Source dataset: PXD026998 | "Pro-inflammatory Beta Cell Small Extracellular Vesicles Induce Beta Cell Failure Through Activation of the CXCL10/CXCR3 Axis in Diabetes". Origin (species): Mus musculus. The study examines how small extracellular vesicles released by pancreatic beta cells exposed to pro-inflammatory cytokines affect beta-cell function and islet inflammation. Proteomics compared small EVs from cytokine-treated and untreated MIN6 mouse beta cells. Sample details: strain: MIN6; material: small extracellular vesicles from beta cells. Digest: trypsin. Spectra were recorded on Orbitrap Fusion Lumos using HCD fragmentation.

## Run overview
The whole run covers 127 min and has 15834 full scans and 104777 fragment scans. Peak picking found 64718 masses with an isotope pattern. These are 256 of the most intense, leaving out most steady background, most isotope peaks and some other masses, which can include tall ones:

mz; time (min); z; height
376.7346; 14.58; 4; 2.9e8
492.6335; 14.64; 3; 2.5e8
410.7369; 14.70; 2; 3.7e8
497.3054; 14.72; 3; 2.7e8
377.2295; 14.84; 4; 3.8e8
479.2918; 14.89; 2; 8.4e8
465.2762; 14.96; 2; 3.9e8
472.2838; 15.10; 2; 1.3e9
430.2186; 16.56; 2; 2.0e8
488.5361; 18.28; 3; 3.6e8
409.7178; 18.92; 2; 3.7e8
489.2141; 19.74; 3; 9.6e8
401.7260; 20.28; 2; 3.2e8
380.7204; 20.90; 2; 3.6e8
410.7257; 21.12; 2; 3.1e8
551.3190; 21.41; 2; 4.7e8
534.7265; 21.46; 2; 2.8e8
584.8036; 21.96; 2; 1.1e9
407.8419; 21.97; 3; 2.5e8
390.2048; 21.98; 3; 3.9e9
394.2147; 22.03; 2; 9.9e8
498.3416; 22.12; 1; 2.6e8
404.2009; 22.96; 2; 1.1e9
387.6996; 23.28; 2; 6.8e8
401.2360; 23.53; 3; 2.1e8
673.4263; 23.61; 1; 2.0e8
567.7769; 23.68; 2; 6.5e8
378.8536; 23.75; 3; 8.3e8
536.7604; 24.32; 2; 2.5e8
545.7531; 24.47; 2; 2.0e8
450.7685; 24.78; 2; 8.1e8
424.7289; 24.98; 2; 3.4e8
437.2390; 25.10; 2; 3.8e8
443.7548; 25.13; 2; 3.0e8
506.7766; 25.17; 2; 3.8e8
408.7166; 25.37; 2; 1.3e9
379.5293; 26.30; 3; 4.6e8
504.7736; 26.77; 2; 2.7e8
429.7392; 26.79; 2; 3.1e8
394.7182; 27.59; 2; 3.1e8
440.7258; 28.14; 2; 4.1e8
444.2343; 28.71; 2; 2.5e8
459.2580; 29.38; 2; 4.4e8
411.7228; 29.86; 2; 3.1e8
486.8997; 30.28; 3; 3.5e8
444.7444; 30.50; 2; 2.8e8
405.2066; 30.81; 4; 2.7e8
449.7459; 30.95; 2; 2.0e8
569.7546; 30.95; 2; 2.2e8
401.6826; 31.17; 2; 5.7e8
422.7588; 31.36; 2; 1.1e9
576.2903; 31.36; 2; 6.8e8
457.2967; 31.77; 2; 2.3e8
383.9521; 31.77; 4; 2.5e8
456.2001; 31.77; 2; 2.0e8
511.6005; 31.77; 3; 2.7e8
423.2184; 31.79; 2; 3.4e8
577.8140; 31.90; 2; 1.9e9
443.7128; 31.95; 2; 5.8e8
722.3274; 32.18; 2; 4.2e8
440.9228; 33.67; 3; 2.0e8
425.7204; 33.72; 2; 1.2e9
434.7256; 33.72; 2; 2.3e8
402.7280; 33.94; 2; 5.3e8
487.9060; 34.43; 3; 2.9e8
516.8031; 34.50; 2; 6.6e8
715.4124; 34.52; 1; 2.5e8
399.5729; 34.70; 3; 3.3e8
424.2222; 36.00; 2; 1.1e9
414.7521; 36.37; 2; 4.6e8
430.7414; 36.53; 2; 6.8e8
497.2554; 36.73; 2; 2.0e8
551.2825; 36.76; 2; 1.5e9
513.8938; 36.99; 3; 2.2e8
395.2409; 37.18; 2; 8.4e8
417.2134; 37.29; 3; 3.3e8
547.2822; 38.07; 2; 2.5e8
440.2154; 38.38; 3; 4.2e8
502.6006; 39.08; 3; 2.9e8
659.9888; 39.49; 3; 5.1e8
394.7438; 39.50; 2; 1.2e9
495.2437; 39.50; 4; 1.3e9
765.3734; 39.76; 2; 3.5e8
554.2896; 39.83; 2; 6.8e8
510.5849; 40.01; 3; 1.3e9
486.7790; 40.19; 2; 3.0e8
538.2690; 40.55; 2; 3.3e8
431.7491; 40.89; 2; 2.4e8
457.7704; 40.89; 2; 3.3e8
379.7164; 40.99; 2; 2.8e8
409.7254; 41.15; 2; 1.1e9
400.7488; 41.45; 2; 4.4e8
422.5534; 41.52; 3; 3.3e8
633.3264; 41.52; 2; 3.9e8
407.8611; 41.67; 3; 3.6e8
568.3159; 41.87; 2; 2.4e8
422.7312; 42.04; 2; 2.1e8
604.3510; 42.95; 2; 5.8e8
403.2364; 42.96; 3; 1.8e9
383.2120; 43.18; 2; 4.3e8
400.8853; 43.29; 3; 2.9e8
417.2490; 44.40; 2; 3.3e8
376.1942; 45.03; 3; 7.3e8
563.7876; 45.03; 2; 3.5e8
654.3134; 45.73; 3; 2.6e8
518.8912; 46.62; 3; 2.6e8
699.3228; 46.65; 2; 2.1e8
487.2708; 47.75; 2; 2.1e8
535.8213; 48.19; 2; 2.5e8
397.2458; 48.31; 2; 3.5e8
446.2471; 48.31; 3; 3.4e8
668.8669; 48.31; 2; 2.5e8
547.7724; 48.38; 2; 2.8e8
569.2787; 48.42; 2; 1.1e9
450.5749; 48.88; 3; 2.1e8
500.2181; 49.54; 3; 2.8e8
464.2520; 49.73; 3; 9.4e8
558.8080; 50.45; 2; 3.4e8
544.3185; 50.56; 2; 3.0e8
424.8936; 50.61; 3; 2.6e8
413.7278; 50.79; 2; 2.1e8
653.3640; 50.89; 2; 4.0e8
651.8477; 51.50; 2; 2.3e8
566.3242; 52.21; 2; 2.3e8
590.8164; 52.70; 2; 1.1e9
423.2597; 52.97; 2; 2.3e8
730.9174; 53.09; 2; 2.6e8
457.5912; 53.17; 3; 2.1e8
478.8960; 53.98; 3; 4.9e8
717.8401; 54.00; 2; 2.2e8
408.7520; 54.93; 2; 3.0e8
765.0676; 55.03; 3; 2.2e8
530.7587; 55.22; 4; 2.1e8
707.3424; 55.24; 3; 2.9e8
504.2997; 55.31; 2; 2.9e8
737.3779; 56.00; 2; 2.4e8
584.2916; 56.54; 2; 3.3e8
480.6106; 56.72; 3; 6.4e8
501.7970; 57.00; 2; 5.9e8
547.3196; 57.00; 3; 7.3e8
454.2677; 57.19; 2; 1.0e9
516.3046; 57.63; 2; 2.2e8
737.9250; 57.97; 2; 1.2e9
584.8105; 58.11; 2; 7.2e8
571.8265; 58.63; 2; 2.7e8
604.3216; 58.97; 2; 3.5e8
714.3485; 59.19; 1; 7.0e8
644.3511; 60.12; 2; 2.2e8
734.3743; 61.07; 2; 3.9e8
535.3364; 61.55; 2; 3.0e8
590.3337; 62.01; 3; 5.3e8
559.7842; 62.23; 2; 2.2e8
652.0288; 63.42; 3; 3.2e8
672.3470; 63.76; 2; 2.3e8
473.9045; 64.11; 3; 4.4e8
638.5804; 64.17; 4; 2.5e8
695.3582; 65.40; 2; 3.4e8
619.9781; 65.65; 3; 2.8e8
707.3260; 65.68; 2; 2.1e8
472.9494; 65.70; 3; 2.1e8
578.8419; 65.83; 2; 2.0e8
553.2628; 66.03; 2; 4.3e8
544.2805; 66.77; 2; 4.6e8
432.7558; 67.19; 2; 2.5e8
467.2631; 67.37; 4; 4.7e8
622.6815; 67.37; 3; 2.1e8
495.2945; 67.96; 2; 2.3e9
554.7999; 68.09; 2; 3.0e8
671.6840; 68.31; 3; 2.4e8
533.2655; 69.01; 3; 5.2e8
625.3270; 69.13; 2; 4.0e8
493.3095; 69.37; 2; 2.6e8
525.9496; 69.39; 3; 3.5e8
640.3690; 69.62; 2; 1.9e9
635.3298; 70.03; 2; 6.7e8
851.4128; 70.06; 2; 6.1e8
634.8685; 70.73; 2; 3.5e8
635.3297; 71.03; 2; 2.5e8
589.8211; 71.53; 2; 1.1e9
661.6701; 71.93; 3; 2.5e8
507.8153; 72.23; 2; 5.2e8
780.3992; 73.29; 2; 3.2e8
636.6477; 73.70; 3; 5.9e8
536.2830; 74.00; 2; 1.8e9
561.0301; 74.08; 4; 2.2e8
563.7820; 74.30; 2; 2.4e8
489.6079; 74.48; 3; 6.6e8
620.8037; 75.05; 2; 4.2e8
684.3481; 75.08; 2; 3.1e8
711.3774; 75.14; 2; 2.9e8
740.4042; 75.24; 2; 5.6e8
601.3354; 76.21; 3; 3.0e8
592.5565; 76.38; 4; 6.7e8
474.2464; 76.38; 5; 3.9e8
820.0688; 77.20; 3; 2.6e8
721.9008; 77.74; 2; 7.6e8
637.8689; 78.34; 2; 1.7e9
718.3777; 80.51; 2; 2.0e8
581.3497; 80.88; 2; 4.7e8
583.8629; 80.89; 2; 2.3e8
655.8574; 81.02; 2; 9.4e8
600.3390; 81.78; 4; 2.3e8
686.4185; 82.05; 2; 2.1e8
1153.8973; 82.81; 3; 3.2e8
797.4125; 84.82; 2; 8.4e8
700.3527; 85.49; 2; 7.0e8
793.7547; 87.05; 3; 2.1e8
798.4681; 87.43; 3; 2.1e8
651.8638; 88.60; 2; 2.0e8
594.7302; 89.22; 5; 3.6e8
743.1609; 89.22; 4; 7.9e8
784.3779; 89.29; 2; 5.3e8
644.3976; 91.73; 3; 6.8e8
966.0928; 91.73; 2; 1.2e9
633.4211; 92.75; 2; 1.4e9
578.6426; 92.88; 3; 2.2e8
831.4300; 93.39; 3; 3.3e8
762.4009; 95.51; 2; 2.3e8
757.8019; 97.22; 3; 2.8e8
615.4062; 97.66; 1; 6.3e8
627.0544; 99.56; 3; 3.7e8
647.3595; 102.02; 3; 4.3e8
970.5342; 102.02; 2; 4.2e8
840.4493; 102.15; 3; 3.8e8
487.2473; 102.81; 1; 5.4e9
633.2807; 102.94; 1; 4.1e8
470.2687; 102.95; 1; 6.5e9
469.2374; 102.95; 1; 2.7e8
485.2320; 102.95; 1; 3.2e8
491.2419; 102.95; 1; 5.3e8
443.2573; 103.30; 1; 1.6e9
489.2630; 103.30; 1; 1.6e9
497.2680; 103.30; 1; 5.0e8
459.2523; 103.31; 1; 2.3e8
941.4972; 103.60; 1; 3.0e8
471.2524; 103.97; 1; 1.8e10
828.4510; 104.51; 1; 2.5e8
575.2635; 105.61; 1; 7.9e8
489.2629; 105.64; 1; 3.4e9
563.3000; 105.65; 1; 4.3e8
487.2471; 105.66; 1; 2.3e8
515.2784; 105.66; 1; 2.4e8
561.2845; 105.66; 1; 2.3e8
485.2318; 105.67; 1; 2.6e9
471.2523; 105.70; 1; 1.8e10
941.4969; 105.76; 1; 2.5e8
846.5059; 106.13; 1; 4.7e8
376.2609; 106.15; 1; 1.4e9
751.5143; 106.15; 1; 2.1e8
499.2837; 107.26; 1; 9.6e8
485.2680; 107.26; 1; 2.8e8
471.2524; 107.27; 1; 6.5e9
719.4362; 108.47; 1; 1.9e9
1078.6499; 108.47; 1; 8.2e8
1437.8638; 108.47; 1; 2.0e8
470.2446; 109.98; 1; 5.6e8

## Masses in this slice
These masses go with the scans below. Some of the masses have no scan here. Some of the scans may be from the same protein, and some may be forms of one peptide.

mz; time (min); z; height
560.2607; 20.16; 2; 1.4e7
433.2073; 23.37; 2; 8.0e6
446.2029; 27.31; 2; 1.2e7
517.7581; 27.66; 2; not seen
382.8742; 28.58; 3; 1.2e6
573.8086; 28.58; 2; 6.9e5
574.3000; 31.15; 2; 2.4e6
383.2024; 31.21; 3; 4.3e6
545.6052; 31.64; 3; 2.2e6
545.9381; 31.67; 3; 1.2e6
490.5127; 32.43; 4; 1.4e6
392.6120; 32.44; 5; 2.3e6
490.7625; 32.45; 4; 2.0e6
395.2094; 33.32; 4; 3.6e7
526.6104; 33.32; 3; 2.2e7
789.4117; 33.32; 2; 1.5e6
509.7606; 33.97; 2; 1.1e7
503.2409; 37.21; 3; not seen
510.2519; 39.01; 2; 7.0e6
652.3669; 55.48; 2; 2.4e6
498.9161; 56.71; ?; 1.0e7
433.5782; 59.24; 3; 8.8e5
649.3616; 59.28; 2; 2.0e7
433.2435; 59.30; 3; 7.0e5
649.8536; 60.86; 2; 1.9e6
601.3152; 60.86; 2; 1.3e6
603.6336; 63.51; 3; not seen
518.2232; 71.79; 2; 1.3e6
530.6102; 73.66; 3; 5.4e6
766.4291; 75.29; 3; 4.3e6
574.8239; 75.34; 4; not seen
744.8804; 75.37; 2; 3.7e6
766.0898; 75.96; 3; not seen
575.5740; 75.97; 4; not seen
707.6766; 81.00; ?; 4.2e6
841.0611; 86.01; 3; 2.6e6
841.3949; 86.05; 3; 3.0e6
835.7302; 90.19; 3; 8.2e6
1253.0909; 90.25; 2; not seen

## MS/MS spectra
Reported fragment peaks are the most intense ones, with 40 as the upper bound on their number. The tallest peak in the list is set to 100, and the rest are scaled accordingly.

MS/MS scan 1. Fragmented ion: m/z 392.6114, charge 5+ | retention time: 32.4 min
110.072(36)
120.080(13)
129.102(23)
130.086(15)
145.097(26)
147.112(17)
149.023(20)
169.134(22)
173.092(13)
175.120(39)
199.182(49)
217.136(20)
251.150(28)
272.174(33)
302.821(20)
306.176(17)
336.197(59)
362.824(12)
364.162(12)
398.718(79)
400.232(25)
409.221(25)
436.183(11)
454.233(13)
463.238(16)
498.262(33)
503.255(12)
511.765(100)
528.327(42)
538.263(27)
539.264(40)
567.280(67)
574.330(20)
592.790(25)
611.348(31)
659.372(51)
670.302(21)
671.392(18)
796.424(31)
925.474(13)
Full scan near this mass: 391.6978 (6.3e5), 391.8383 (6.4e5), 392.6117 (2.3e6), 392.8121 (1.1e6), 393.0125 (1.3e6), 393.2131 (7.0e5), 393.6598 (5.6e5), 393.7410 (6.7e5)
Ion assignments: [(175.120, "y1"), (272.174, "y2"), (400.232, "y3"), (528.327, "y4"), (659.372, "y5"), (796.424, "y6"), (398.718, "y6²⁺"), (925.474, "y7"), (463.238, "y7²⁺"), (511.765, "y8²⁺"), (454.233, "y7-H2O²⁺"), (503.255, "y8-NH3²⁺"), (567.280, "y9-NH3²⁺"), (199.182, "a2"), (251.150, "int. LH"), (364.162, "int. PEH"), (409.221, "int. LHGT"), (110.072, "immonium H")]
Proposed sequence: LILHGTSSQPEHMKQPR - 0.99

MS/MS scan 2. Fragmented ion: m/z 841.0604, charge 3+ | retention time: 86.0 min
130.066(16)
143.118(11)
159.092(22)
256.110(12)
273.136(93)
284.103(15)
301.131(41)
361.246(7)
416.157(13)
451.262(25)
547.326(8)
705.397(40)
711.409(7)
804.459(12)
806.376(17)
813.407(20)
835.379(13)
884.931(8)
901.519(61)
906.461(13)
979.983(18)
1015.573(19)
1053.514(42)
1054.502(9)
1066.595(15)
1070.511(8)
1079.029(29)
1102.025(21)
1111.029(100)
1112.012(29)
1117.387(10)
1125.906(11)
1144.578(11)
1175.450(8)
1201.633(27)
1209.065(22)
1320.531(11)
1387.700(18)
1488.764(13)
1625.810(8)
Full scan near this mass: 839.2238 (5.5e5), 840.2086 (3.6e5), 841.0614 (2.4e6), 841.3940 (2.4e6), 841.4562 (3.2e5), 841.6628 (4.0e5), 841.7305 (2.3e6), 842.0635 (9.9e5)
Ion assignments: [(361.246, "y3"), (547.326, "y4"), (705.397, "y6"), (804.459, "y7"), (901.519, "y8"), (451.262, "y8²⁺"), (1015.573, "y9"), (1201.633, "y11"), (1387.700, "y12"), (1488.764, "y13"), (1625.810, "y14"), (813.407, "y14²⁺"), (906.461, "y16²⁺"), (979.983, "y17²⁺"), (1053.514, "y18²⁺"), (1111.029, "y19²⁺"), (301.131, "b2"), (416.157, "b3"), (1320.531, "b10"), (1079.029, "y19-CH4SO²⁺"), (1102.025, "y19-H2O²⁺"), (284.103, "b2-NH3"), (273.136, "a2"), (835.379, "prec-NH3³⁺"), (159.092, "immonium W")]
Proposed sequence: NWDFM[+15.9949]SVHTWGENPVGTWTLK - 0.99

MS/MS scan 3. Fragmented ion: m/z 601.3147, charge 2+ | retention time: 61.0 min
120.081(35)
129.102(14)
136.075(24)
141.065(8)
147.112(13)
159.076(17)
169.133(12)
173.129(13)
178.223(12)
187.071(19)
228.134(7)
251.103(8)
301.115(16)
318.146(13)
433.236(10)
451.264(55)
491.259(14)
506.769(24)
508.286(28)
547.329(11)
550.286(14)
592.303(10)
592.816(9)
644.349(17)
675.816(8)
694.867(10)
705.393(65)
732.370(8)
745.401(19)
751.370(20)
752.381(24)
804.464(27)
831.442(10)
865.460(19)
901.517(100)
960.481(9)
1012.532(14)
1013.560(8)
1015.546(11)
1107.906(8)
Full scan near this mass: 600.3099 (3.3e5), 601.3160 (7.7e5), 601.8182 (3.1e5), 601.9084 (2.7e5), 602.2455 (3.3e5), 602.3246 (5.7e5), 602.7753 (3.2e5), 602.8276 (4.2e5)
Relative to scan 2, the neutral mass is about 1319.54 Da lighter. The peaks in common include that scan's y4, y6, y7, y8 and y8²⁺.
Ion assignments: [(147.112, "y1"), (547.329, "y4"), (705.393, "y6"), (804.464, "y7"), (901.517, "y8"), (451.264, "y8²⁺"), (1015.546, "y9"), (508.286, "y9²⁺"), (187.071, "b2"), (301.115, "b3"), (129.102, "y1-H2O"), (159.076, "a2"), (592.303, "prec-H2O²⁺")]
Proposed sequence: GENPVGTWTLK - 0.99

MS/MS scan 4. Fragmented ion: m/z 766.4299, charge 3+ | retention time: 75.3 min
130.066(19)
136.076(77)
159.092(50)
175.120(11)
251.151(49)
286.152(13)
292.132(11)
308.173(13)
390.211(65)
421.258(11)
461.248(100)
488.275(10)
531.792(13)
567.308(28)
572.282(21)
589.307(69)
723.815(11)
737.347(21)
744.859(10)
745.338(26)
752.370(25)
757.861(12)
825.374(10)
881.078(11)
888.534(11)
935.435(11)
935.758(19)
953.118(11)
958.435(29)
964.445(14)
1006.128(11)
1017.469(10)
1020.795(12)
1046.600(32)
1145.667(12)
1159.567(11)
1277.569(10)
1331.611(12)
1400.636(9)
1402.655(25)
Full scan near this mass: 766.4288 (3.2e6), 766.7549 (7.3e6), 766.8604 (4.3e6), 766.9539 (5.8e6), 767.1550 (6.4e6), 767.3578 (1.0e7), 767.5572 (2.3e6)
Ion assignments: [(175.120, "y1"), (488.275, "y4"), (888.534, "y8"), (1046.600, "y10"), (1145.667, "y11"), (390.211, "b7²⁺"), (286.152, "y2-H2O"), (531.792, "b10-H2O²⁺"), (567.308, "b11-H2O²⁺")]
Proposed sequence: RGDLHVTLTSAVGTSTVLLAER at M+1 - 0.60; none of these - 0.40

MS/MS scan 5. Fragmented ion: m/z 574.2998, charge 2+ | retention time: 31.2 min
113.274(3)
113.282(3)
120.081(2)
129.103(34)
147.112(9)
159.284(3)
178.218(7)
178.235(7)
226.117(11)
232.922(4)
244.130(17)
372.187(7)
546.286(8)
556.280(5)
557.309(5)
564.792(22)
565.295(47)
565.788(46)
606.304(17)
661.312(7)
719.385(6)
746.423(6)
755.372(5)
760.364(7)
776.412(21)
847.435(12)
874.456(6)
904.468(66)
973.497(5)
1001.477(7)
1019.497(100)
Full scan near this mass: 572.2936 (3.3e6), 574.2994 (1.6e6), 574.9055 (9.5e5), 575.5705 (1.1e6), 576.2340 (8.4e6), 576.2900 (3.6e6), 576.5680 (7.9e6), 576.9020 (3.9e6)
Ion assignments: [(606.304, "y5"), (719.385, "y6"), (776.412, "y7"), (847.435, "y8"), (904.468, "y9"), (1019.497, "y10"), (244.130, "b2"), (372.187, "b4"), (1001.477, "y10-H2O"), (226.117, "b2-H2O"), (755.372, "b8-NH3"), (565.295, "prec-H2O²⁺"), (565.788, "prec-NH3²⁺")]
Proposed sequence: KN[+0.9840]GAGLMVNSR - 0.99

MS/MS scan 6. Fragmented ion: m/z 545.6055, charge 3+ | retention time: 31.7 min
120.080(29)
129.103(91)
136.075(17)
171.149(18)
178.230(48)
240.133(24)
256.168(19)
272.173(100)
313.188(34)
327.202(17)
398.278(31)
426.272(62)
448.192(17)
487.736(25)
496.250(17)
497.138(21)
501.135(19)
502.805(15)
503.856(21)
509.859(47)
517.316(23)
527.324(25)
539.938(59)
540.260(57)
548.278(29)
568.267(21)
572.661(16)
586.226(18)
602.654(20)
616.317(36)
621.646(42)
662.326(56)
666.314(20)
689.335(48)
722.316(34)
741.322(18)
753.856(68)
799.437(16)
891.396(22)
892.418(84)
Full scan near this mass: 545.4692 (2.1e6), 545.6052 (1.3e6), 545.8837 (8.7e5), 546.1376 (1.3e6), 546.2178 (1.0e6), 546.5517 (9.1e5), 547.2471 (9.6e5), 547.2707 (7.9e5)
Ion assignments: [(272.173, "y2"), (548.278, "y4"), (662.326, "y5"), (891.396, "y7"), (689.335, "y11²⁺"), (753.856, "y12²⁺"), (616.317, "b5"), (240.133, "b2-H2O"), (120.080, "immonium F")]
Proposed sequence: KEC[+57.0215]VVKDNNFEPR - 0.99

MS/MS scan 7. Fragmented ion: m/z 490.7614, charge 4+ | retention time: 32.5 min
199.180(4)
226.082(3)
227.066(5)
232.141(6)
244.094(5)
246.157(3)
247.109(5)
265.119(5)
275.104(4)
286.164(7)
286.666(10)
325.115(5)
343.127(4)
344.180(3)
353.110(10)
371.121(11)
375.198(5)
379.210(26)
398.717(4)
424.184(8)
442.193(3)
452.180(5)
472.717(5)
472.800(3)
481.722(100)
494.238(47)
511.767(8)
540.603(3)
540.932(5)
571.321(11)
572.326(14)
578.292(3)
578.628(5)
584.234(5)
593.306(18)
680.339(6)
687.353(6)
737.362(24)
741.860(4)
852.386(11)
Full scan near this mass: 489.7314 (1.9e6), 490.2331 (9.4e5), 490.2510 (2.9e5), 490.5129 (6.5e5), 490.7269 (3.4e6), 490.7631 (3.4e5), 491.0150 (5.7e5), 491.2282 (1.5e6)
Ion assignments: [(398.717, "y6²⁺"), (511.767, "y8²⁺"), (741.860, "y13²⁺"), (540.603, "y14³⁺"), (578.292, "y15³⁺"), (199.180, "a2"), (578.628, "y15³⁺ isotope")]
Proposed sequence: LILHGTSSQPEHMKQPR at M+1 - 0.55; none of these - 0.45

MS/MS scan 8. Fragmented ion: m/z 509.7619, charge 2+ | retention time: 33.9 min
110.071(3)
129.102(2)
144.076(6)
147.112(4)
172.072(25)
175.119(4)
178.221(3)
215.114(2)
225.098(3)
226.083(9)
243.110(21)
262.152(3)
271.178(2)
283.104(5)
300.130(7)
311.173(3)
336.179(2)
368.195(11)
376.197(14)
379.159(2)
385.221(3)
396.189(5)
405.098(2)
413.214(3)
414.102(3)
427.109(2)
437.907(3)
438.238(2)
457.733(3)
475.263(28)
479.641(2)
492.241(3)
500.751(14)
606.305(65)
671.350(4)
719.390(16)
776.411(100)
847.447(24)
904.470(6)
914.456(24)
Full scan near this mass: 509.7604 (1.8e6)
Against scan 5, this peptide measures about 129.08 Da lighter. Recurring here: that scan's y5, y6, y7, y8 and y9. Moved by the same mass: scan 5's b4 to 243.110 (b3 here).
Ion assignments: [(175.119, "y1"), (262.152, "y2"), (376.197, "y3"), (475.263, "y4"), (606.305, "y5"), (719.390, "y6"), (776.411, "y7"), (847.447, "y8"), (904.470, "y9"), (172.072, "b2"), (243.110, "b3"), (300.130, "b4"), (413.214, "b5"), (225.098, "b3-H2O"), (226.083, "b3-NH3"), (283.104, "b4-NH3"), (396.189, "b5-NH3"), (144.076, "a2"), (215.114, "a3"), (385.221, "a5"), (500.751, "prec-H2O²⁺")]
Proposed sequence: NGAGLMVNSR - 0.99

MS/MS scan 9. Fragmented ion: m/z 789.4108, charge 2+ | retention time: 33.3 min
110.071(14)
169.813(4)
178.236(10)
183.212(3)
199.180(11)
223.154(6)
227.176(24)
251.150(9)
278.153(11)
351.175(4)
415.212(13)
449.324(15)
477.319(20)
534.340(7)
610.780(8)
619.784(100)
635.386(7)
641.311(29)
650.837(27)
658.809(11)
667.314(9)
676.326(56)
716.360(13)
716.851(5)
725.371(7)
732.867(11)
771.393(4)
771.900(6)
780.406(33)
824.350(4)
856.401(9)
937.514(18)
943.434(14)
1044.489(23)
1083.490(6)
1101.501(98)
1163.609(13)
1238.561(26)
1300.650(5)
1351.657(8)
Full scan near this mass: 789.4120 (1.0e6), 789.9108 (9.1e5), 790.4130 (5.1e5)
Ion assignments: [(278.153, "y2"), (415.212, "y3"), (641.311, "y5"), (856.401, "y7"), (943.434, "y8"), (1044.489, "y9"), (1101.501, "y10"), (1238.561, "y11"), (619.784, "y11²⁺"), (1351.657, "y12"), (676.326, "y12²⁺"), (732.867, "y13²⁺"), (227.176, "b2"), (477.319, "b4"), (534.340, "b5"), (635.386, "b6"), (937.514, "b9"), (1163.609, "b11"), (1300.650, "b12"), (650.837, "b12²⁺"), (716.360, "b13²⁺"), (1083.490, "y10-H2O"), (610.780, "y11-H2O²⁺"), (667.314, "y12-H2O²⁺"), (199.180, "a2"), (449.324, "a4"), (780.406, "prec-H2O²⁺"), (223.154, "int. LH-CO"), (251.150, "int. LH"), (110.071, "immonium H")]
Proposed sequence: LILHGTSSQPEHMK - 0.99

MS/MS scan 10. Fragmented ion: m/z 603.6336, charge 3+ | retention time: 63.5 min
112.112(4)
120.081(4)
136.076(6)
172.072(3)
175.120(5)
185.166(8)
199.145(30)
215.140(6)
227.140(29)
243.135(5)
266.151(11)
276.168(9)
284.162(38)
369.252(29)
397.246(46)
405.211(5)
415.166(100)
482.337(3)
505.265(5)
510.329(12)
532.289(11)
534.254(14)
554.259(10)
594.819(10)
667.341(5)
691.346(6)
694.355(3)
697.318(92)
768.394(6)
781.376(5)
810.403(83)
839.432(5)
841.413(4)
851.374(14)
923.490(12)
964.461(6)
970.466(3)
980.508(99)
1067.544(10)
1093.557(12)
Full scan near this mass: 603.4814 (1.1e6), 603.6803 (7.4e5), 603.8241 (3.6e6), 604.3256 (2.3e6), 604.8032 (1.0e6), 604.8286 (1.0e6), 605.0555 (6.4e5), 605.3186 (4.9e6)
Ion assignments: [(175.120, "y1"), (554.259, "y4"), (667.341, "y5"), (768.394, "y6"), (839.432, "y7"), (694.355, "b6"), (841.413, "b7"), (970.466, "b8"), (120.081, "immonium F"), (136.076, "immonium Y")]
Proposed sequence: SLEHVQFEATIEYSR - 0.90

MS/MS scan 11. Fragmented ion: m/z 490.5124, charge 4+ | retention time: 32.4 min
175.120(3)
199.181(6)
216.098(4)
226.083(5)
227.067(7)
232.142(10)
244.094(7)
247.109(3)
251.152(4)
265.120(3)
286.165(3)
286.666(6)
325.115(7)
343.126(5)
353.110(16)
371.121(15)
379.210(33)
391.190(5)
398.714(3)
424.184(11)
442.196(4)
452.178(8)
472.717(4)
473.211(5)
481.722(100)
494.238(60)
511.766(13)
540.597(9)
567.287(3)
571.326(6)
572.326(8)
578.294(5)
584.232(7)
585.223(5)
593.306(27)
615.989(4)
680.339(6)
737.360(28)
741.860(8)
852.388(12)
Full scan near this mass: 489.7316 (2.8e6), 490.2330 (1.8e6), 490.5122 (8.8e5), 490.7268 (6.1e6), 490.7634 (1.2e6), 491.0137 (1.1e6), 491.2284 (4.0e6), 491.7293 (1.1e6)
Same neutral mass as scan 1, in a different charge state and at about the same time. The peaks in common include that scan's y1, y6²⁺ and y8²⁺.
Ion assignments: [(175.120, "y1"), (398.714, "y6²⁺"), (511.766, "y8²⁺"), (741.860, "y13²⁺"), (540.597, "y14³⁺"), (578.294, "y15³⁺"), (615.989, "y16³⁺"), (567.287, "y9-NH3²⁺"), (199.181, "a2")]
Proposed sequence: LILHGTSSQPEHMKQPR - 0.90
Likely co-fragmented peptide: QDGSVDFGR [z=2] - y2 232.142, b2 244.094, y3 379.210, y4 494.238, y5 593.306, y6 680.339, y7 737.360, y8 852.388

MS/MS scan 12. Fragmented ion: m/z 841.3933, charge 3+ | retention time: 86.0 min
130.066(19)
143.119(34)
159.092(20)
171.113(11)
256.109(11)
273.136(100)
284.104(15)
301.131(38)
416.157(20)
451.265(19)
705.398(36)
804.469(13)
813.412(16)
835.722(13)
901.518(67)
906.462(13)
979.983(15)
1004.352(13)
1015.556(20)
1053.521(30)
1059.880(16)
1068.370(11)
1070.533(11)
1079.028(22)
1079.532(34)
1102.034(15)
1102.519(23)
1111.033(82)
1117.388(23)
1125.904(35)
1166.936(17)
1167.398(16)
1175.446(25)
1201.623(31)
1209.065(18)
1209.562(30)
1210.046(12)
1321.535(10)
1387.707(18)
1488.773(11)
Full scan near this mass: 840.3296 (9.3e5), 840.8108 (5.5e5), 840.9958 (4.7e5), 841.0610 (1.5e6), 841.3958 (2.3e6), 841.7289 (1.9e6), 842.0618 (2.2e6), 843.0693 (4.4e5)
Ion assignments: [(705.398, "y6"), (804.469, "y7"), (901.518, "y8"), (451.265, "y8²⁺"), (1015.556, "y9"), (1201.623, "y11"), (1387.707, "y12"), (1488.773, "y13"), (813.412, "y14²⁺"), (906.462, "y16²⁺"), (979.983, "y17²⁺"), (1053.521, "y18²⁺"), (1111.033, "y19²⁺"), (301.131, "b2"), (416.157, "b3"), (1079.028, "y19-CH4SO²⁺"), (1102.034, "y19-H2O²⁺"), (1102.519, "y19-NH3²⁺"), (284.104, "b2-NH3"), (273.136, "a2"), (159.092, "immonium W"), (1079.532, "y19-CH4SO²⁺ isotope")]
Proposed sequence: NWDFM[+15.9949]SVHTWGENPVGTWTLK at M+1 - 0.99

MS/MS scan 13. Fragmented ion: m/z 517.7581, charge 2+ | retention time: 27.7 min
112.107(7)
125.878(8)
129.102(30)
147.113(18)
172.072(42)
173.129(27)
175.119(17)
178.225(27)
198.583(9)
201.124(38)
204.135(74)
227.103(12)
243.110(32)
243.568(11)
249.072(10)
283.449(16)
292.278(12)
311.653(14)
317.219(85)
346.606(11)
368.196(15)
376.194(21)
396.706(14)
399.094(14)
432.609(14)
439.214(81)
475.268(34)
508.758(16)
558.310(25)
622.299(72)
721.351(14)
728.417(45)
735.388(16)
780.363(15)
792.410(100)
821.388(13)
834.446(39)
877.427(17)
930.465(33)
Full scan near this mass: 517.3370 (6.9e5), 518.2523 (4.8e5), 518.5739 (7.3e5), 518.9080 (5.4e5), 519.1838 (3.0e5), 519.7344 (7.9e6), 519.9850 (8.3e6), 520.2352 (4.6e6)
Against scan 8, the neutral mass is about 15.99 Da heavier. Recurring here: scan 8's b2, b3, y1, y3 and y4. Moved by the same mass: scan 8's y5 to 622.299, y6 to 735.388, y7 to 792.410.
Ion assignments: [(175.119, "y1"), (376.194, "y3"), (475.268, "y4"), (622.299, "y5"), (311.653, "y5²⁺"), (735.388, "y6"), (368.196, "y6²⁺"), (792.410, "y7"), (396.706, "y7²⁺"), (172.072, "b2"), (243.110, "b3"), (508.758, "prec-H2O²⁺")]
Proposed sequence: NGAGLM[+15.9949]VNSR - 0.99

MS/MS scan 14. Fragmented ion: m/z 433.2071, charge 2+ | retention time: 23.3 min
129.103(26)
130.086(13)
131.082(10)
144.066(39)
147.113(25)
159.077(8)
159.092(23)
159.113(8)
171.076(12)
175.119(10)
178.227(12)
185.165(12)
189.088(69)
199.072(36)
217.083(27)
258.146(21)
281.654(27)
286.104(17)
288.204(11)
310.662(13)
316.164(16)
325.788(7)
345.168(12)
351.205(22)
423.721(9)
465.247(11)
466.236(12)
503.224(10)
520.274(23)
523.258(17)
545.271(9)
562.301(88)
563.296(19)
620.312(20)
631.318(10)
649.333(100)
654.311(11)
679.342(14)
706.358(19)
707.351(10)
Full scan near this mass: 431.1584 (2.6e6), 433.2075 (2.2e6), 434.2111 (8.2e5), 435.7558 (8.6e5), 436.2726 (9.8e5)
Ion assignments: [(147.113, "y1"), (351.205, "y3"), (465.247, "y4"), (562.301, "y5"), (281.654, "y5²⁺"), (649.333, "y6"), (217.083, "b2"), (129.103, "y1-H2O"), (130.086, "y1-NH3"), (545.271, "y5-NH3"), (631.318, "y6-H2O"), (316.164, "y6-H2O²⁺"), (199.072, "b2-H2O"), (286.104, "b3-H2O"), (189.088, "a2")]
Proposed sequence: DTSPNGFK - 0.99

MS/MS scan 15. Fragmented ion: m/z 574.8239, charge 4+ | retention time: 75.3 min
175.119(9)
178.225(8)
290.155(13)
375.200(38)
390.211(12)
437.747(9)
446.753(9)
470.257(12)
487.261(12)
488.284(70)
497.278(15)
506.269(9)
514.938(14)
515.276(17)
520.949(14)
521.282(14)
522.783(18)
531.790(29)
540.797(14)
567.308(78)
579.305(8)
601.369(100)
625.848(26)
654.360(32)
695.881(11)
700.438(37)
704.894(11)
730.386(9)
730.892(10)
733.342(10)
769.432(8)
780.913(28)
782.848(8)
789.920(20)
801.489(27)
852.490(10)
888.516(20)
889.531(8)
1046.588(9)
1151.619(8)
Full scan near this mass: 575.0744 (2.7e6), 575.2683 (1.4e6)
Ion assignments: [(175.119, "y1"), (375.200, "y3"), (488.284, "y4"), (601.369, "y5"), (700.438, "y6"), (801.489, "y7"), (888.516, "y8"), (1046.588, "y10"), (579.305, "b5"), (290.155, "b5²⁺"), (390.211, "b7²⁺"), (446.753, "b8²⁺"), (497.278, "b9²⁺"), (540.797, "b10²⁺"), (1151.619, "b11"), (625.848, "b12²⁺"), (654.360, "b13²⁺"), (470.257, "b14³⁺"), (437.747, "b8-H2O²⁺"), (531.790, "b10-H2O²⁺"), (567.308, "b11-H2O²⁺"), (695.881, "b14-H2O²⁺"), (789.920, "b16-H2O²⁺")]
Proposed sequence: RGDLHVTLTSAVGTSTVLLAER - 0.99

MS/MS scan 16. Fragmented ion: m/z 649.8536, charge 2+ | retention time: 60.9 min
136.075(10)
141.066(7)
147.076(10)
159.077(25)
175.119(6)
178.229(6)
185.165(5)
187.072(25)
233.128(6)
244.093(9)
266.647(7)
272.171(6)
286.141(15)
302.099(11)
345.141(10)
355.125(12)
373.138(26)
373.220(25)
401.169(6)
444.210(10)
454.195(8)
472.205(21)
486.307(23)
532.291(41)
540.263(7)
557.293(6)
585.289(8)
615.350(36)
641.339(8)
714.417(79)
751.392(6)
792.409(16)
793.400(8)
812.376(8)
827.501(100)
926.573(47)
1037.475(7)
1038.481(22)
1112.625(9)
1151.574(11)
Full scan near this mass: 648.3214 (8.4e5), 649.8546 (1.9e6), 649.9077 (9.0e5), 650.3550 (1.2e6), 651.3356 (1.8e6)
Ion assignments: [(175.119, "y1"), (373.220, "y3"), (486.307, "y4"), (615.350, "y5"), (714.417, "y6"), (827.501, "y7"), (926.573, "y8"), (1112.625, "y10"), (187.072, "b2"), (244.093, "b3"), (373.138, "b4"), (472.205, "b5"), (585.289, "b6"), (355.125, "b4-H2O"), (454.195, "b5-H2O"), (159.077, "a2"), (345.141, "a4"), (444.210, "a5"), (557.293, "a6"), (641.339, "prec-NH3²⁺"), (286.141, "int. GEV"), (302.099, "int. N[+0.9840]GE"), (401.169, "int. N[+0.9840]GEV")]
Proposed sequence: AN[+0.9840]GEVIVEIPTR - 0.98

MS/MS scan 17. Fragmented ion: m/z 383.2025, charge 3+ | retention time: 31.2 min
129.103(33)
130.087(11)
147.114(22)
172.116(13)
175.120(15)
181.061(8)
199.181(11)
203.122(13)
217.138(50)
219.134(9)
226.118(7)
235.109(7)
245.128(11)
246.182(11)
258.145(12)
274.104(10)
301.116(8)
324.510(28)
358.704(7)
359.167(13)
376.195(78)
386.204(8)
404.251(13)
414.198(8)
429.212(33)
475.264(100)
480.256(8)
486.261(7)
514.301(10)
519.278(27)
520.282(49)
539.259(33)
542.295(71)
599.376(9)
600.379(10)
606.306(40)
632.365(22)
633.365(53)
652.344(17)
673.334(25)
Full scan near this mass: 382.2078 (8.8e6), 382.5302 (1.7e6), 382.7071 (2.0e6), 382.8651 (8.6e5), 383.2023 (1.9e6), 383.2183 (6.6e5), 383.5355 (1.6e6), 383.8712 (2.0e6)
Compared with scan 8, this peptide measures about 129.08 Da heavier. Shared peaks include that scan's y1, y3, y4 and y5. Moved by the same mass: that scan's b4 to 429.212 (b5 here), b5 to 542.295 (b6 here).
Ion assignments: [(175.120, "y1"), (376.195, "y3"), (475.264, "y4"), (606.306, "y5"), (429.212, "b5"), (542.295, "b6"), (673.334, "b7"), (245.128, "y2-NH3"), (359.167, "y3-NH3"), (226.118, "b2-H2O"), (514.301, "a6"), (301.116, "int. N[+0.9840]GAG")]
Proposed sequence: KN[+0.9840]GAGLMVNSR - 0.90

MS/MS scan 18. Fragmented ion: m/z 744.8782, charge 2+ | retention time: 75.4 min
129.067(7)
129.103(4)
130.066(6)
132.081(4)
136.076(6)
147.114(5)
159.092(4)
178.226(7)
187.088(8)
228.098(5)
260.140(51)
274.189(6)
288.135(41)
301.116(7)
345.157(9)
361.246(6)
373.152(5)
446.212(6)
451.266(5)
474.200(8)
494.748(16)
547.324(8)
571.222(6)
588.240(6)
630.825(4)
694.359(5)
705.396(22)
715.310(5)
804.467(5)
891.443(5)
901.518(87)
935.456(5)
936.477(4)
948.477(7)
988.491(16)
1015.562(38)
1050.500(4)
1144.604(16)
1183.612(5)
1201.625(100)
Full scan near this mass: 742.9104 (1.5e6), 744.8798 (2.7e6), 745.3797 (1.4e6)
Against scan 3, the neutral mass is about 287.13 Da heavier. Recurring here: that scan's y1, y4, y6, y7, y8, y8²⁺ and y9. Moved by the same mass: scan 3's b2 to 474.200 (b4 here), b3 to 588.240 (b5 here).
Ion assignments: [(147.114, "y1"), (361.246, "y3"), (547.324, "y4"), (705.396, "y6"), (804.467, "y7"), (901.518, "y8"), (451.266, "y8²⁺"), (1015.562, "y9"), (1144.604, "y10"), (1201.625, "y11"), (694.359, "y12²⁺"), (288.135, "b2"), (345.157, "b3"), (474.200, "b4"), (588.240, "b5"), (129.103, "y1-H2O"), (1183.612, "y11-H2O"), (571.222, "b5-NH3"), (260.140, "a2"), (301.116, "int. GEN"), (373.152, "int. WGE"), (159.092, "immonium W")]
Proposed sequence: TWGENPVGTWTLK - 0.99

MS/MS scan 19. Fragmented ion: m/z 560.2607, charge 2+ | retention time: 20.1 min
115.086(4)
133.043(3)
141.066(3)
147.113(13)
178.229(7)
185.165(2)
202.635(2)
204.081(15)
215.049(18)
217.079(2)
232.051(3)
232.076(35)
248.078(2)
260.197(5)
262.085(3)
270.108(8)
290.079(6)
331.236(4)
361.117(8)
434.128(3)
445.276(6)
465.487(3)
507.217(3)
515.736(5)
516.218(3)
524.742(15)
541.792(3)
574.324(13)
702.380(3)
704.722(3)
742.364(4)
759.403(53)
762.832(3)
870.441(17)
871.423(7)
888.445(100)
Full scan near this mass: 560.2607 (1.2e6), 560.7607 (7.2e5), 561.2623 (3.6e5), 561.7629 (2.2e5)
Ion assignments: [(147.113, "y1"), (260.197, "y2"), (331.236, "y3"), (445.276, "y4"), (574.324, "y5"), (702.380, "y6"), (759.403, "y7"), (888.445, "y8"), (524.742, "y9²⁺"), (232.076, "b2"), (361.117, "b3"), (870.441, "y8-H2O"), (871.423, "y8-NH3"), (515.736, "y9-H2O²⁺"), (204.081, "a2"), (262.085, "int. C[+57.0215]E-CO"), (290.079, "int. C[+57.0215]E"), (133.043, "immonium C(cam)")]
Proposed sequence: AC[+57.0215]EGQENAIK - 0.99

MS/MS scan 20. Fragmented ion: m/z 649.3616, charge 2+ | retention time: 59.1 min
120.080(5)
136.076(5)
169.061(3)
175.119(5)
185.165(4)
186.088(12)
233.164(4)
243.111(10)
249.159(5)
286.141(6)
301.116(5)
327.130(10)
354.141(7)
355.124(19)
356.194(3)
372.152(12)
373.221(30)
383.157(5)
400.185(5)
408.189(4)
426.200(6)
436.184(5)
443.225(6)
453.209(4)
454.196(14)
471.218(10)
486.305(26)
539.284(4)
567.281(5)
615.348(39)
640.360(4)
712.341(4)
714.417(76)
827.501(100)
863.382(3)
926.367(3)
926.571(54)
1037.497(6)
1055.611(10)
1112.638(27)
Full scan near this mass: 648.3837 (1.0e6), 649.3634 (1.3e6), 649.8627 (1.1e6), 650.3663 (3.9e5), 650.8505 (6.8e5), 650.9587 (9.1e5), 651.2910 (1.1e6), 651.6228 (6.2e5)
Against scan 16, the neutral mass is about 0.98 Da lighter. Shared peaks include that scan's y1, y3, y4, y5, y6, y7, y8 and y10. Moved by the same mass: scan 16's b2 to 186.088, b3 to 243.111, b4 to 372.152, b5 to 471.218.
Ion assignments: [(175.119, "y1"), (373.221, "y3"), (486.305, "y4"), (615.348, "y5"), (714.417, "y6"), (827.501, "y7"), (926.571, "y8"), (1055.611, "y9"), (1112.638, "y10"), (186.088, "b2"), (243.111, "b3"), (372.152, "b4"), (471.218, "b5"), (356.194, "y3-NH3"), (169.061, "b2-NH3"), (354.141, "b4-H2O"), (355.124, "b4-NH3"), (453.209, "b5-H2O"), (454.196, "b5-NH3"), (567.281, "b6-NH3"), (443.225, "a5"), (640.360, "prec-H2O²⁺"), (286.141, "int. GEV"), (301.116, "int. NGE"), (400.185, "int. NGEV")]
Proposed sequence: ANGEVIVEIPTR - 0.98

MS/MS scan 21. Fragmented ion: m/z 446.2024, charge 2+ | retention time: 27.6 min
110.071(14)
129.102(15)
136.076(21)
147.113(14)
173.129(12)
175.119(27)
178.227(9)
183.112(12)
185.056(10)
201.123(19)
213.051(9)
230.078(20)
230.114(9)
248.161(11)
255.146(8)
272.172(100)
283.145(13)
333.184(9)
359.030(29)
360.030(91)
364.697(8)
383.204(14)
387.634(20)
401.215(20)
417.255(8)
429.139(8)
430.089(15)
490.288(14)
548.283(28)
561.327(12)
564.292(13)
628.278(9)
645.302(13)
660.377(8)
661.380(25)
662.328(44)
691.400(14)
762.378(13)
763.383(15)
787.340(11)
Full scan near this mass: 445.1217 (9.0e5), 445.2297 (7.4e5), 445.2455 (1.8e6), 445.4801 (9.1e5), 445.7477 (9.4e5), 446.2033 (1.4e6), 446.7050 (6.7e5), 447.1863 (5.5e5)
Relative to scan 6, the neutral mass is about 743.40 Da lighter. Recurring here: that scan's y2, y4 and y5.
Ion assignments: [(175.119, "y1"), (272.172, "y2"), (401.215, "y3"), (548.283, "y4"), (662.328, "y5"), (230.078, "b2"), (255.146, "y2-NH3"), (383.204, "y3-H2O"), (645.302, "y5-NH3"), (213.051, "b2-NH3")]
Proposed sequence: DNNFEPR - 0.99

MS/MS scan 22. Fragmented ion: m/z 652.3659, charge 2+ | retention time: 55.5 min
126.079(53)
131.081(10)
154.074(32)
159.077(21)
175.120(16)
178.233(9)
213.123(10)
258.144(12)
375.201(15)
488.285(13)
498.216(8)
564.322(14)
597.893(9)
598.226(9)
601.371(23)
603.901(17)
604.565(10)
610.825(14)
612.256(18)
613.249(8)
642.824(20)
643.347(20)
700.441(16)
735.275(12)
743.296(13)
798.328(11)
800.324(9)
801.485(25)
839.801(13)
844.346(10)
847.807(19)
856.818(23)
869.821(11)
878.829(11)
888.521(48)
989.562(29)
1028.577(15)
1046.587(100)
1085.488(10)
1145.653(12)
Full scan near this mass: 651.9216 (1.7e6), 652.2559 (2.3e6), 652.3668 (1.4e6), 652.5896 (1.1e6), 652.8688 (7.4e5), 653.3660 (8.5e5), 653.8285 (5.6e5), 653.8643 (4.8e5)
Relative to scan 15, the neutral mass is about 992.55 Da lighter. The peaks in common include scan 15's y1, y3, y4, y5, y6, y7, y8 and y10.
Ion assignments: [(175.120, "y1"), (375.201, "y3"), (488.285, "y4"), (601.371, "y5"), (700.441, "y6"), (801.485, "y7"), (888.521, "y8"), (989.562, "y9"), (1046.587, "y10"), (1145.653, "y11"), (159.077, "b2"), (258.144, "b3"), (1028.577, "y10-H2O"), (564.322, "y11-H2O²⁺"), (131.081, "a2")]
Proposed sequence: SAVGTSTVLLAER - 0.99

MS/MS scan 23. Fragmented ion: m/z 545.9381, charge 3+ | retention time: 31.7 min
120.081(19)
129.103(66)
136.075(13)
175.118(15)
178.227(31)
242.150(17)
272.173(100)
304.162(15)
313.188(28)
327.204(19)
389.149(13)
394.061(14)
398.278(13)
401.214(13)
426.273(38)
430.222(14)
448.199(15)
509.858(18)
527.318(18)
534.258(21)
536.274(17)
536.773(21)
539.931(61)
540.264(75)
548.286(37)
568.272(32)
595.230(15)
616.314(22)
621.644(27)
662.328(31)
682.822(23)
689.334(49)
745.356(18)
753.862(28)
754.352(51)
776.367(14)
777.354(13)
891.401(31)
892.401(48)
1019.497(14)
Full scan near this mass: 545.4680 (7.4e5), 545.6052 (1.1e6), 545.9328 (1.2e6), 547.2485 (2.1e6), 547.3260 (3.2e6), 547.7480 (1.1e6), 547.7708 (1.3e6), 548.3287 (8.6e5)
Ion assignments: [(175.118, "y1"), (272.173, "y2"), (401.214, "y3"), (548.286, "y4"), (662.328, "y5"), (776.367, "y6"), (891.401, "y7"), (1019.497, "y8"), (689.334, "y11²⁺"), (753.862, "y12²⁺"), (616.314, "b5"), (430.222, "b7²⁺"), (539.931, "prec-NH3³⁺"), (389.149, "int. EC[+57.0215]V"), (120.081, "immonium F"), (540.264, "prec-NH3³⁺ isotope"), (892.401, "y7 isotope")]
Proposed sequence: KEC[+57.0215]VVKDNNFEPR at M+1 - 0.99

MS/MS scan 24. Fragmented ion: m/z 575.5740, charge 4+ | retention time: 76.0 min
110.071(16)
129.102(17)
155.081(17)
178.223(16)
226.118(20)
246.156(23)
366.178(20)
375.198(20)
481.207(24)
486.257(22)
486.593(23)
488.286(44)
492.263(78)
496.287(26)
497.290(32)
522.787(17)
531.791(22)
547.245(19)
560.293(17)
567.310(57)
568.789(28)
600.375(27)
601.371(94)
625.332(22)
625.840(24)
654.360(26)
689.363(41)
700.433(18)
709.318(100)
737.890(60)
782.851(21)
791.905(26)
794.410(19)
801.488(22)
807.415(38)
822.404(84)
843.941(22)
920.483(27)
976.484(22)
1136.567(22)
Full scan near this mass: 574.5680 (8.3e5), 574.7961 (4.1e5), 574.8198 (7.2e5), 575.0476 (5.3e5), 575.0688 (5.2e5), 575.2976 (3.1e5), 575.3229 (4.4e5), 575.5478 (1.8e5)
Ion assignments: [(375.198, "y3"), (488.286, "y4"), (601.371, "y5"), (700.433, "y6"), (801.488, "y7"), (625.840, "b12²⁺"), (654.360, "b13²⁺"), (531.791, "b10-H2O²⁺"), (567.310, "b11-H2O²⁺"), (366.178, "int. DLH"), (110.071, "immonium H")]
Proposed sequence: RGDLHVTLTSAVGTSTVLLAER at M+3 - 0.90

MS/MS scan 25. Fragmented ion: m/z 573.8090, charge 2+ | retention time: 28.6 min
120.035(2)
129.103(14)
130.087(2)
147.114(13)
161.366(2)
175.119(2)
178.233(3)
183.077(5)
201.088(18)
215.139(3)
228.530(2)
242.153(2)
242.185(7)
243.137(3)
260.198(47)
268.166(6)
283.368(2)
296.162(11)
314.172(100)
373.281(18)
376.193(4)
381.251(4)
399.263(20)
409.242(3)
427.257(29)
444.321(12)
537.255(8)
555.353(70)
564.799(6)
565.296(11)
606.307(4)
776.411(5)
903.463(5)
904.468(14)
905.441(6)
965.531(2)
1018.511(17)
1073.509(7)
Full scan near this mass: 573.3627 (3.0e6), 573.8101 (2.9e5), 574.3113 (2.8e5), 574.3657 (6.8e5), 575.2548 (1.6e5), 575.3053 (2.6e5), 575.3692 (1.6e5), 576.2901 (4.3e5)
Relative to scan 5, the neutral mass is about 0.98 Da lighter. Recurring here: scan 5's y5, y7 and y9. Moved by the same mass: that scan's y10 to 1018.511.
Ion assignments: [(175.119, "y1"), (376.193, "y3"), (606.307, "y5"), (776.411, "y7"), (904.468, "y9"), (1018.511, "y10"), (564.799, "prec-H2O²⁺"), (565.296, "prec-NH3²⁺")]
Proposed sequence: KNGAGLMVNSR - 0.90

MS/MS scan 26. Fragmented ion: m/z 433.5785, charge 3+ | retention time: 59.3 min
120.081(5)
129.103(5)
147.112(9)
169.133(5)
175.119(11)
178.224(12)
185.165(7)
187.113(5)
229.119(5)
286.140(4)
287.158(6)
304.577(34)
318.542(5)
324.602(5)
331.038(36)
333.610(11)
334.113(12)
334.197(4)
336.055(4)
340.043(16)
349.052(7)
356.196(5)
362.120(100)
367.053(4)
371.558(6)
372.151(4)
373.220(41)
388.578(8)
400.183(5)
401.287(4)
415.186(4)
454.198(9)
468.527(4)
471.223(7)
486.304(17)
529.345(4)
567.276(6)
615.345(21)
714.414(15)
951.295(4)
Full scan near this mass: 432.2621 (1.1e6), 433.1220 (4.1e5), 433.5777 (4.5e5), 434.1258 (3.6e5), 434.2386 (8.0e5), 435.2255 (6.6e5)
Ion assignments: [(175.119, "y1"), (373.220, "y3"), (187.113, "y3²⁺"), (486.304, "y4"), (615.345, "y5"), (714.414, "y6"), (372.151, "b4"), (471.223, "b5"), (356.196, "y3-NH3"), (567.276, "b6-NH3"), (286.140, "int. GEV"), (400.183, "int. NGEV")]
Proposed sequence: ANGEVIVEIPTR at M+1 - 0.99

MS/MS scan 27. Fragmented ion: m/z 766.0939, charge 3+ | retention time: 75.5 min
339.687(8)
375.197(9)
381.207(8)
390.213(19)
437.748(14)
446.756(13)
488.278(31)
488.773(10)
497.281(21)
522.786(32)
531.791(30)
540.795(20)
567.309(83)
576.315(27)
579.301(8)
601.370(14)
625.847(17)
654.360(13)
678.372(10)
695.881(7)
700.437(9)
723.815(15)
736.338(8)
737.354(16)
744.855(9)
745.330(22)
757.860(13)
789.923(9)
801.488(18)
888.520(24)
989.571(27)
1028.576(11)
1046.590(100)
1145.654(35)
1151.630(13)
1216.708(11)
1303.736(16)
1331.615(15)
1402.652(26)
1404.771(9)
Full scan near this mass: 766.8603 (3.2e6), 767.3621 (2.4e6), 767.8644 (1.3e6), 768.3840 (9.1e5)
Same neutral mass as scan 15, in a different charge state and at about the same time. Shared peaks include scan 15's b13²⁺, y3, y4, y5, y6, y7, y8 and y10.
Ion assignments: [(375.197, "y3"), (488.278, "y4"), (601.370, "y5"), (700.437, "y6"), (801.488, "y7"), (888.520, "y8"), (989.571, "y9"), (1046.590, "y10"), (1145.654, "y11"), (1216.708, "y12"), (1303.736, "y13"), (1404.771, "y14"), (579.301, "b5"), (678.372, "b6"), (339.687, "b6²⁺"), (390.213, "b7²⁺"), (446.756, "b8²⁺"), (497.281, "b9²⁺"), (540.795, "b10²⁺"), (1151.630, "b11"), (576.315, "b11²⁺"), (625.847, "b12²⁺"), (654.360, "b13²⁺"), (1028.576, "y10-H2O"), (381.207, "b7-H2O²⁺"), (437.748, "b8-H2O²⁺"), (488.773, "b9-NH3²⁺"), (531.791, "b10-H2O²⁺"), (567.309, "b11-H2O²⁺"), (695.881, "b14-H2O²⁺"), (789.923, "b16-H2O²⁺")]
Proposed sequence: RGDLHVTLTSAVGTSTVLLAER - 0.99

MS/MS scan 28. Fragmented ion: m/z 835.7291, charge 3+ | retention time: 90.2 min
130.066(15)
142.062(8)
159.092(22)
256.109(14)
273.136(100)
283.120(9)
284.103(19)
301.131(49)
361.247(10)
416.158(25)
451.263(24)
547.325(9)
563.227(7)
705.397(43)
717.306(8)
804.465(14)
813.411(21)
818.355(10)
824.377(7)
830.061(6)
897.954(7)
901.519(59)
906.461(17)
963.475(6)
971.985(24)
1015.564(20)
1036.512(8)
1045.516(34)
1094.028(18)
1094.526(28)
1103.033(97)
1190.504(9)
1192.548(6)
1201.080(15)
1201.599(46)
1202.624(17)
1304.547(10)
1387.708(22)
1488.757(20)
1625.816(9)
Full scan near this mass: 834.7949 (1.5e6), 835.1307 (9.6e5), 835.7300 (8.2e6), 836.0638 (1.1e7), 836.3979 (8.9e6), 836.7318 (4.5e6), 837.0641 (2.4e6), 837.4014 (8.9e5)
Against scan 2, the neutral mass is about 15.99 Da lighter. The peaks in common include that scan's y8, y8²⁺, y9, y12, y13, y14, y14²⁺ and y16²⁺. Shifted by that mass, divided by the ion's charge: scan 2's b10 to 1304.547, y17²⁺ to 971.985, y18²⁺ to 1045.516, y19²⁺ to 1103.033.
Ion assignments: [(361.247, "y3"), (547.325, "y4"), (705.397, "y6"), (804.465, "y7"), (901.519, "y8"), (451.263, "y8²⁺"), (1015.564, "y9"), (1387.708, "y12"), (1488.757, "y13"), (1625.816, "y14"), (813.411, "y14²⁺"), (906.461, "y16²⁺"), (971.985, "y17²⁺"), (1045.516, "y18²⁺"), (1103.033, "y19²⁺"), (301.131, "b2"), (416.158, "b3"), (563.227, "b4"), (1304.547, "b10"), (897.954, "y16-NH3²⁺"), (963.475, "y17-NH3²⁺"), (1036.512, "y18-H2O²⁺"), (1094.028, "y19-H2O²⁺"), (1094.526, "y19-NH3²⁺"), (283.120, "b2-H2O"), (284.103, "b2-NH3"), (273.136, "a2"), (830.061, "prec-NH3³⁺"), (159.092, "immonium W")]
Proposed sequence: NWDFMSVHTWGENPVGTWTLK - 0.99

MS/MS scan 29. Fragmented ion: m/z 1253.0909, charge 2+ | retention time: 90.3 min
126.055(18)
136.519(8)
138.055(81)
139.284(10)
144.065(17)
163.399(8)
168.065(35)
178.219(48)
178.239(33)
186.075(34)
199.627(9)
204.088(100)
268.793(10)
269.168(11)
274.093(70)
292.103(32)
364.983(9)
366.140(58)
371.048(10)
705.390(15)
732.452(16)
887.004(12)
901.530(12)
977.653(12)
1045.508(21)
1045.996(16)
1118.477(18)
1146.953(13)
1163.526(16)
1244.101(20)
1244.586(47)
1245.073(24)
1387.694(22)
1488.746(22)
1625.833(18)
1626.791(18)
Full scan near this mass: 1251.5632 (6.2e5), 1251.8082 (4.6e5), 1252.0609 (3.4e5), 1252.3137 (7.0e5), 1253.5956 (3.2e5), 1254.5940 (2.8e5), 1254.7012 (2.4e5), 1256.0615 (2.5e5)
Same neutral mass as scan 28, in a different charge state and at about the same time. The peaks in common include that scan's y6, y8, y12, y13, y14 and y18²⁺.
Ion assignments: [(705.390, "y6"), (901.530, "y8"), (1387.694, "y12"), (1488.746, "y13"), (1625.833, "y14"), (1045.508, "y18²⁺"), (1118.477, "b9"), (1244.101, "prec-H2O²⁺"), (1244.586, "prec-NH3²⁺")]
Proposed sequence: NWDFMSVHTWGENPVGTWTLK - 0.90

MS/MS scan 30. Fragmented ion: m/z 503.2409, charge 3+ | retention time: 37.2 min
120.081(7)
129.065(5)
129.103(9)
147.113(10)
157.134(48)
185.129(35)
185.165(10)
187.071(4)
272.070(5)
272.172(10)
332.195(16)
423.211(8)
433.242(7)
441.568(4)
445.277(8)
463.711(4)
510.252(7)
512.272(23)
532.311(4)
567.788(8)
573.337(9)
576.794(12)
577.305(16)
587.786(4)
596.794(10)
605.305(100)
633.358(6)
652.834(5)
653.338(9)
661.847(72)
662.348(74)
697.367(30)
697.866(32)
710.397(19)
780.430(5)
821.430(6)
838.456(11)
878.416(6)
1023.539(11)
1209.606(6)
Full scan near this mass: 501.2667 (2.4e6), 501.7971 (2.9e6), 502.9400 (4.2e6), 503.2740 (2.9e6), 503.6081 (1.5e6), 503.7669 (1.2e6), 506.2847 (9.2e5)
Ion assignments: [(272.172, "y2"), (510.252, "y8²⁺"), (272.070, "b2-H2O"), (120.081, "immonium F")]
Proposed sequence: EC[+57.0215]VVKDNNFEPR at M+1 - 0.50; none of these - 0.50

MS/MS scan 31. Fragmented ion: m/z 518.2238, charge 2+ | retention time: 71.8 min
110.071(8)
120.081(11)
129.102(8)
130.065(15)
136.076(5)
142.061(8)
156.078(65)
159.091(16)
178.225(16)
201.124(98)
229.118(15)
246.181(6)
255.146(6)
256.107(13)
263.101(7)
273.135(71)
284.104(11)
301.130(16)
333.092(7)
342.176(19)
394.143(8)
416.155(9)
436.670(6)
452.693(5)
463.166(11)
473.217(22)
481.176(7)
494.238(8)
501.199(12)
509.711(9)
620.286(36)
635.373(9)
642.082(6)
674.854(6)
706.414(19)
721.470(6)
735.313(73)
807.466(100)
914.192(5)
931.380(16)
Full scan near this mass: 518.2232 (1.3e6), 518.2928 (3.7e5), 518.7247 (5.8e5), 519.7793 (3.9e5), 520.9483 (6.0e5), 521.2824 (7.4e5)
Ion assignments: [(156.078, "y1"), (255.146, "y2"), (342.176, "y3"), (473.217, "y4"), (620.286, "y5"), (735.313, "y6"), (301.130, "b2"), (416.155, "b3"), (284.104, "b2-NH3"), (273.135, "a2"), (509.711, "prec-NH3²⁺"), (263.101, "int. DF"), (394.143, "int. DFM"), (481.176, "int. DFMS"), (110.071, "immonium H"), (120.081, "immonium F"), (159.091, "immonium W")]
Proposed sequence: NWDFMSVH - 0.99

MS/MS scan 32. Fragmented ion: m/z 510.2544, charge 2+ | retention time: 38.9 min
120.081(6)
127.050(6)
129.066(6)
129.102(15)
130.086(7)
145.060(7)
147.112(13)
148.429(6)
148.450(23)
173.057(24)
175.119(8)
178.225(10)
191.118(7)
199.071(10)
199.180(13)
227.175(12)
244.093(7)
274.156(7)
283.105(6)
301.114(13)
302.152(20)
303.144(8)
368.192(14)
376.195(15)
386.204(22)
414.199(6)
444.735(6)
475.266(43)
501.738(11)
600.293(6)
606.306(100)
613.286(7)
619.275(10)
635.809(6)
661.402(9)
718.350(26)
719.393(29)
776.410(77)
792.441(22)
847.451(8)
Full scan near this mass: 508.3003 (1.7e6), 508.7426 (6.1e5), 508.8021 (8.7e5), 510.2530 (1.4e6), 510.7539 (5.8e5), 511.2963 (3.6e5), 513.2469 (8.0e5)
Relative to scan 8, the neutral mass is about 0.98 Da heavier. Shared peaks include that scan's y1, y3, y4, y5, y6, y7 and y8. Shifted by that mass: that scan's b2 to 173.057, b3 to 244.093, b4 to 301.114, b5 to 414.199.
Ion assignments: [(175.119, "y1"), (376.195, "y3"), (475.266, "y4"), (606.306, "y5"), (719.393, "y6"), (776.410, "y7"), (847.451, "y8"), (173.057, "b2"), (244.093, "b3"), (301.114, "b4"), (414.199, "b5"), (283.105, "b4-H2O"), (145.060, "a2"), (386.204, "a5"), (501.738, "prec-NH3²⁺"), (129.066, "int. GA"), (302.152, "int. GLM")]
Proposed sequence: N[+0.9840]GAGLMVNSR - 0.98

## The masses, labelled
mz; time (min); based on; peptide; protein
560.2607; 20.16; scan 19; AC[+57.0215]EGQENAIK; Pcsk1
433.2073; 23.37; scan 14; DTSPNGFK; Pcsk1
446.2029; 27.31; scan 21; DNNFEPR; Pcsk1
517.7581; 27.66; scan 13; NGAGLM[+15.9949]VNSR; Pcsk1
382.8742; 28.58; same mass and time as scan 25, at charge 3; KNGAGLMVNSR; Pcsk1
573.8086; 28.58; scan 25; KNGAGLMVNSR; Pcsk1
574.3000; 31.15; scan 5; KN[+0.9840]GAGLMVNSR; Pcsk1
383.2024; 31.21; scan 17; KN[+0.9840]GAGLMVNSR; Pcsk1
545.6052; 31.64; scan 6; KEC[+57.0215]VVKDNNFEPR; Pcsk1
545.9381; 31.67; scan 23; KEC[+57.0215]VVKDNNFEPR at M+1; Pcsk1
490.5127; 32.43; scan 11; LILHGTSSQPEHMKQPR; Pcsk1
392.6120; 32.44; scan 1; LILHGTSSQPEHMKQPR; Pcsk1
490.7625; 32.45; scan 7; LILHGTSSQPEHMKQPR at M+1 (uncertain); Pcsk1, if the peptide is right
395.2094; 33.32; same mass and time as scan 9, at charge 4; LILHGTSSQPEHMK; Pcsk1
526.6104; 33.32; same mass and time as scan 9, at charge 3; LILHGTSSQPEHMK; Pcsk1
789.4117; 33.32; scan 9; LILHGTSSQPEHMK; Pcsk1
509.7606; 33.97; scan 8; NGAGLMVNSR; Pcsk1
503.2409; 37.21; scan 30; EC[+57.0215]VVKDNNFEPR at M+1 (only a guess); Pcsk1, if the peptide is right
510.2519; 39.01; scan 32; N[+0.9840]GAGLMVNSR; Pcsk1
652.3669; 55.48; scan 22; SAVGTSTVLLAER; Pcsk1
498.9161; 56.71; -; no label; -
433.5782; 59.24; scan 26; ANGEVIVEIPTR at M+1; Pcsk1
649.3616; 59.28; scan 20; ANGEVIVEIPTR; Pcsk1
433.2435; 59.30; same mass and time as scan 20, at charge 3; ANGEVIVEIPTR; Pcsk1
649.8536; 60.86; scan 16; AN[+0.9840]GEVIVEIPTR; Pcsk1
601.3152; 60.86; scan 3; GENPVGTWTLK; Pcsk1
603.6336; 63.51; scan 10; SLEHVQFEATIEYSR; Pcsk1
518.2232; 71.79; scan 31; NWDFMSVH; Pcsk1
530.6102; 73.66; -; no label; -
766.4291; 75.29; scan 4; RGDLHVTLTSAVGTSTVLLAER at M+1 (uncertain); Pcsk1, if the peptide is right
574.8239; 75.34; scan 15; RGDLHVTLTSAVGTSTVLLAER; Pcsk1
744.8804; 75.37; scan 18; TWGENPVGTWTLK; Pcsk1
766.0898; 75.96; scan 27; RGDLHVTLTSAVGTSTVLLAER; Pcsk1
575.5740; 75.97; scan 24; RGDLHVTLTSAVGTSTVLLAER at M+3; Pcsk1
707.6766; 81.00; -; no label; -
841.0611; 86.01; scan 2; NWDFM[+15.9949]SVHTWGENPVGTWTLK; Pcsk1
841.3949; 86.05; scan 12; NWDFM[+15.9949]SVHTWGENPVGTWTLK at M+1; Pcsk1
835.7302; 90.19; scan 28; NWDFMSVHTWGENPVGTWTLK; Pcsk1
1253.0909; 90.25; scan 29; NWDFMSVHTWGENPVGTWTLK; Pcsk1

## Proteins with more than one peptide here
- Scans 1, 2, 3, 5, 6, 8, 9, 10, 11, 12, 13, 14, 15, 16, 17, 18, 19, 20, 21, 22, 23, 24, 25, 26, 27, 28, 29, 31 and 32: 16 peptides of Neuroendocrine convertase 1 (Pcsk1, P63239). These scans cover residues 428-438, 465-477, 481-539, 542-570 and 589-605 of its 753 residues. Scans 4, 7 and 30 may belong here too.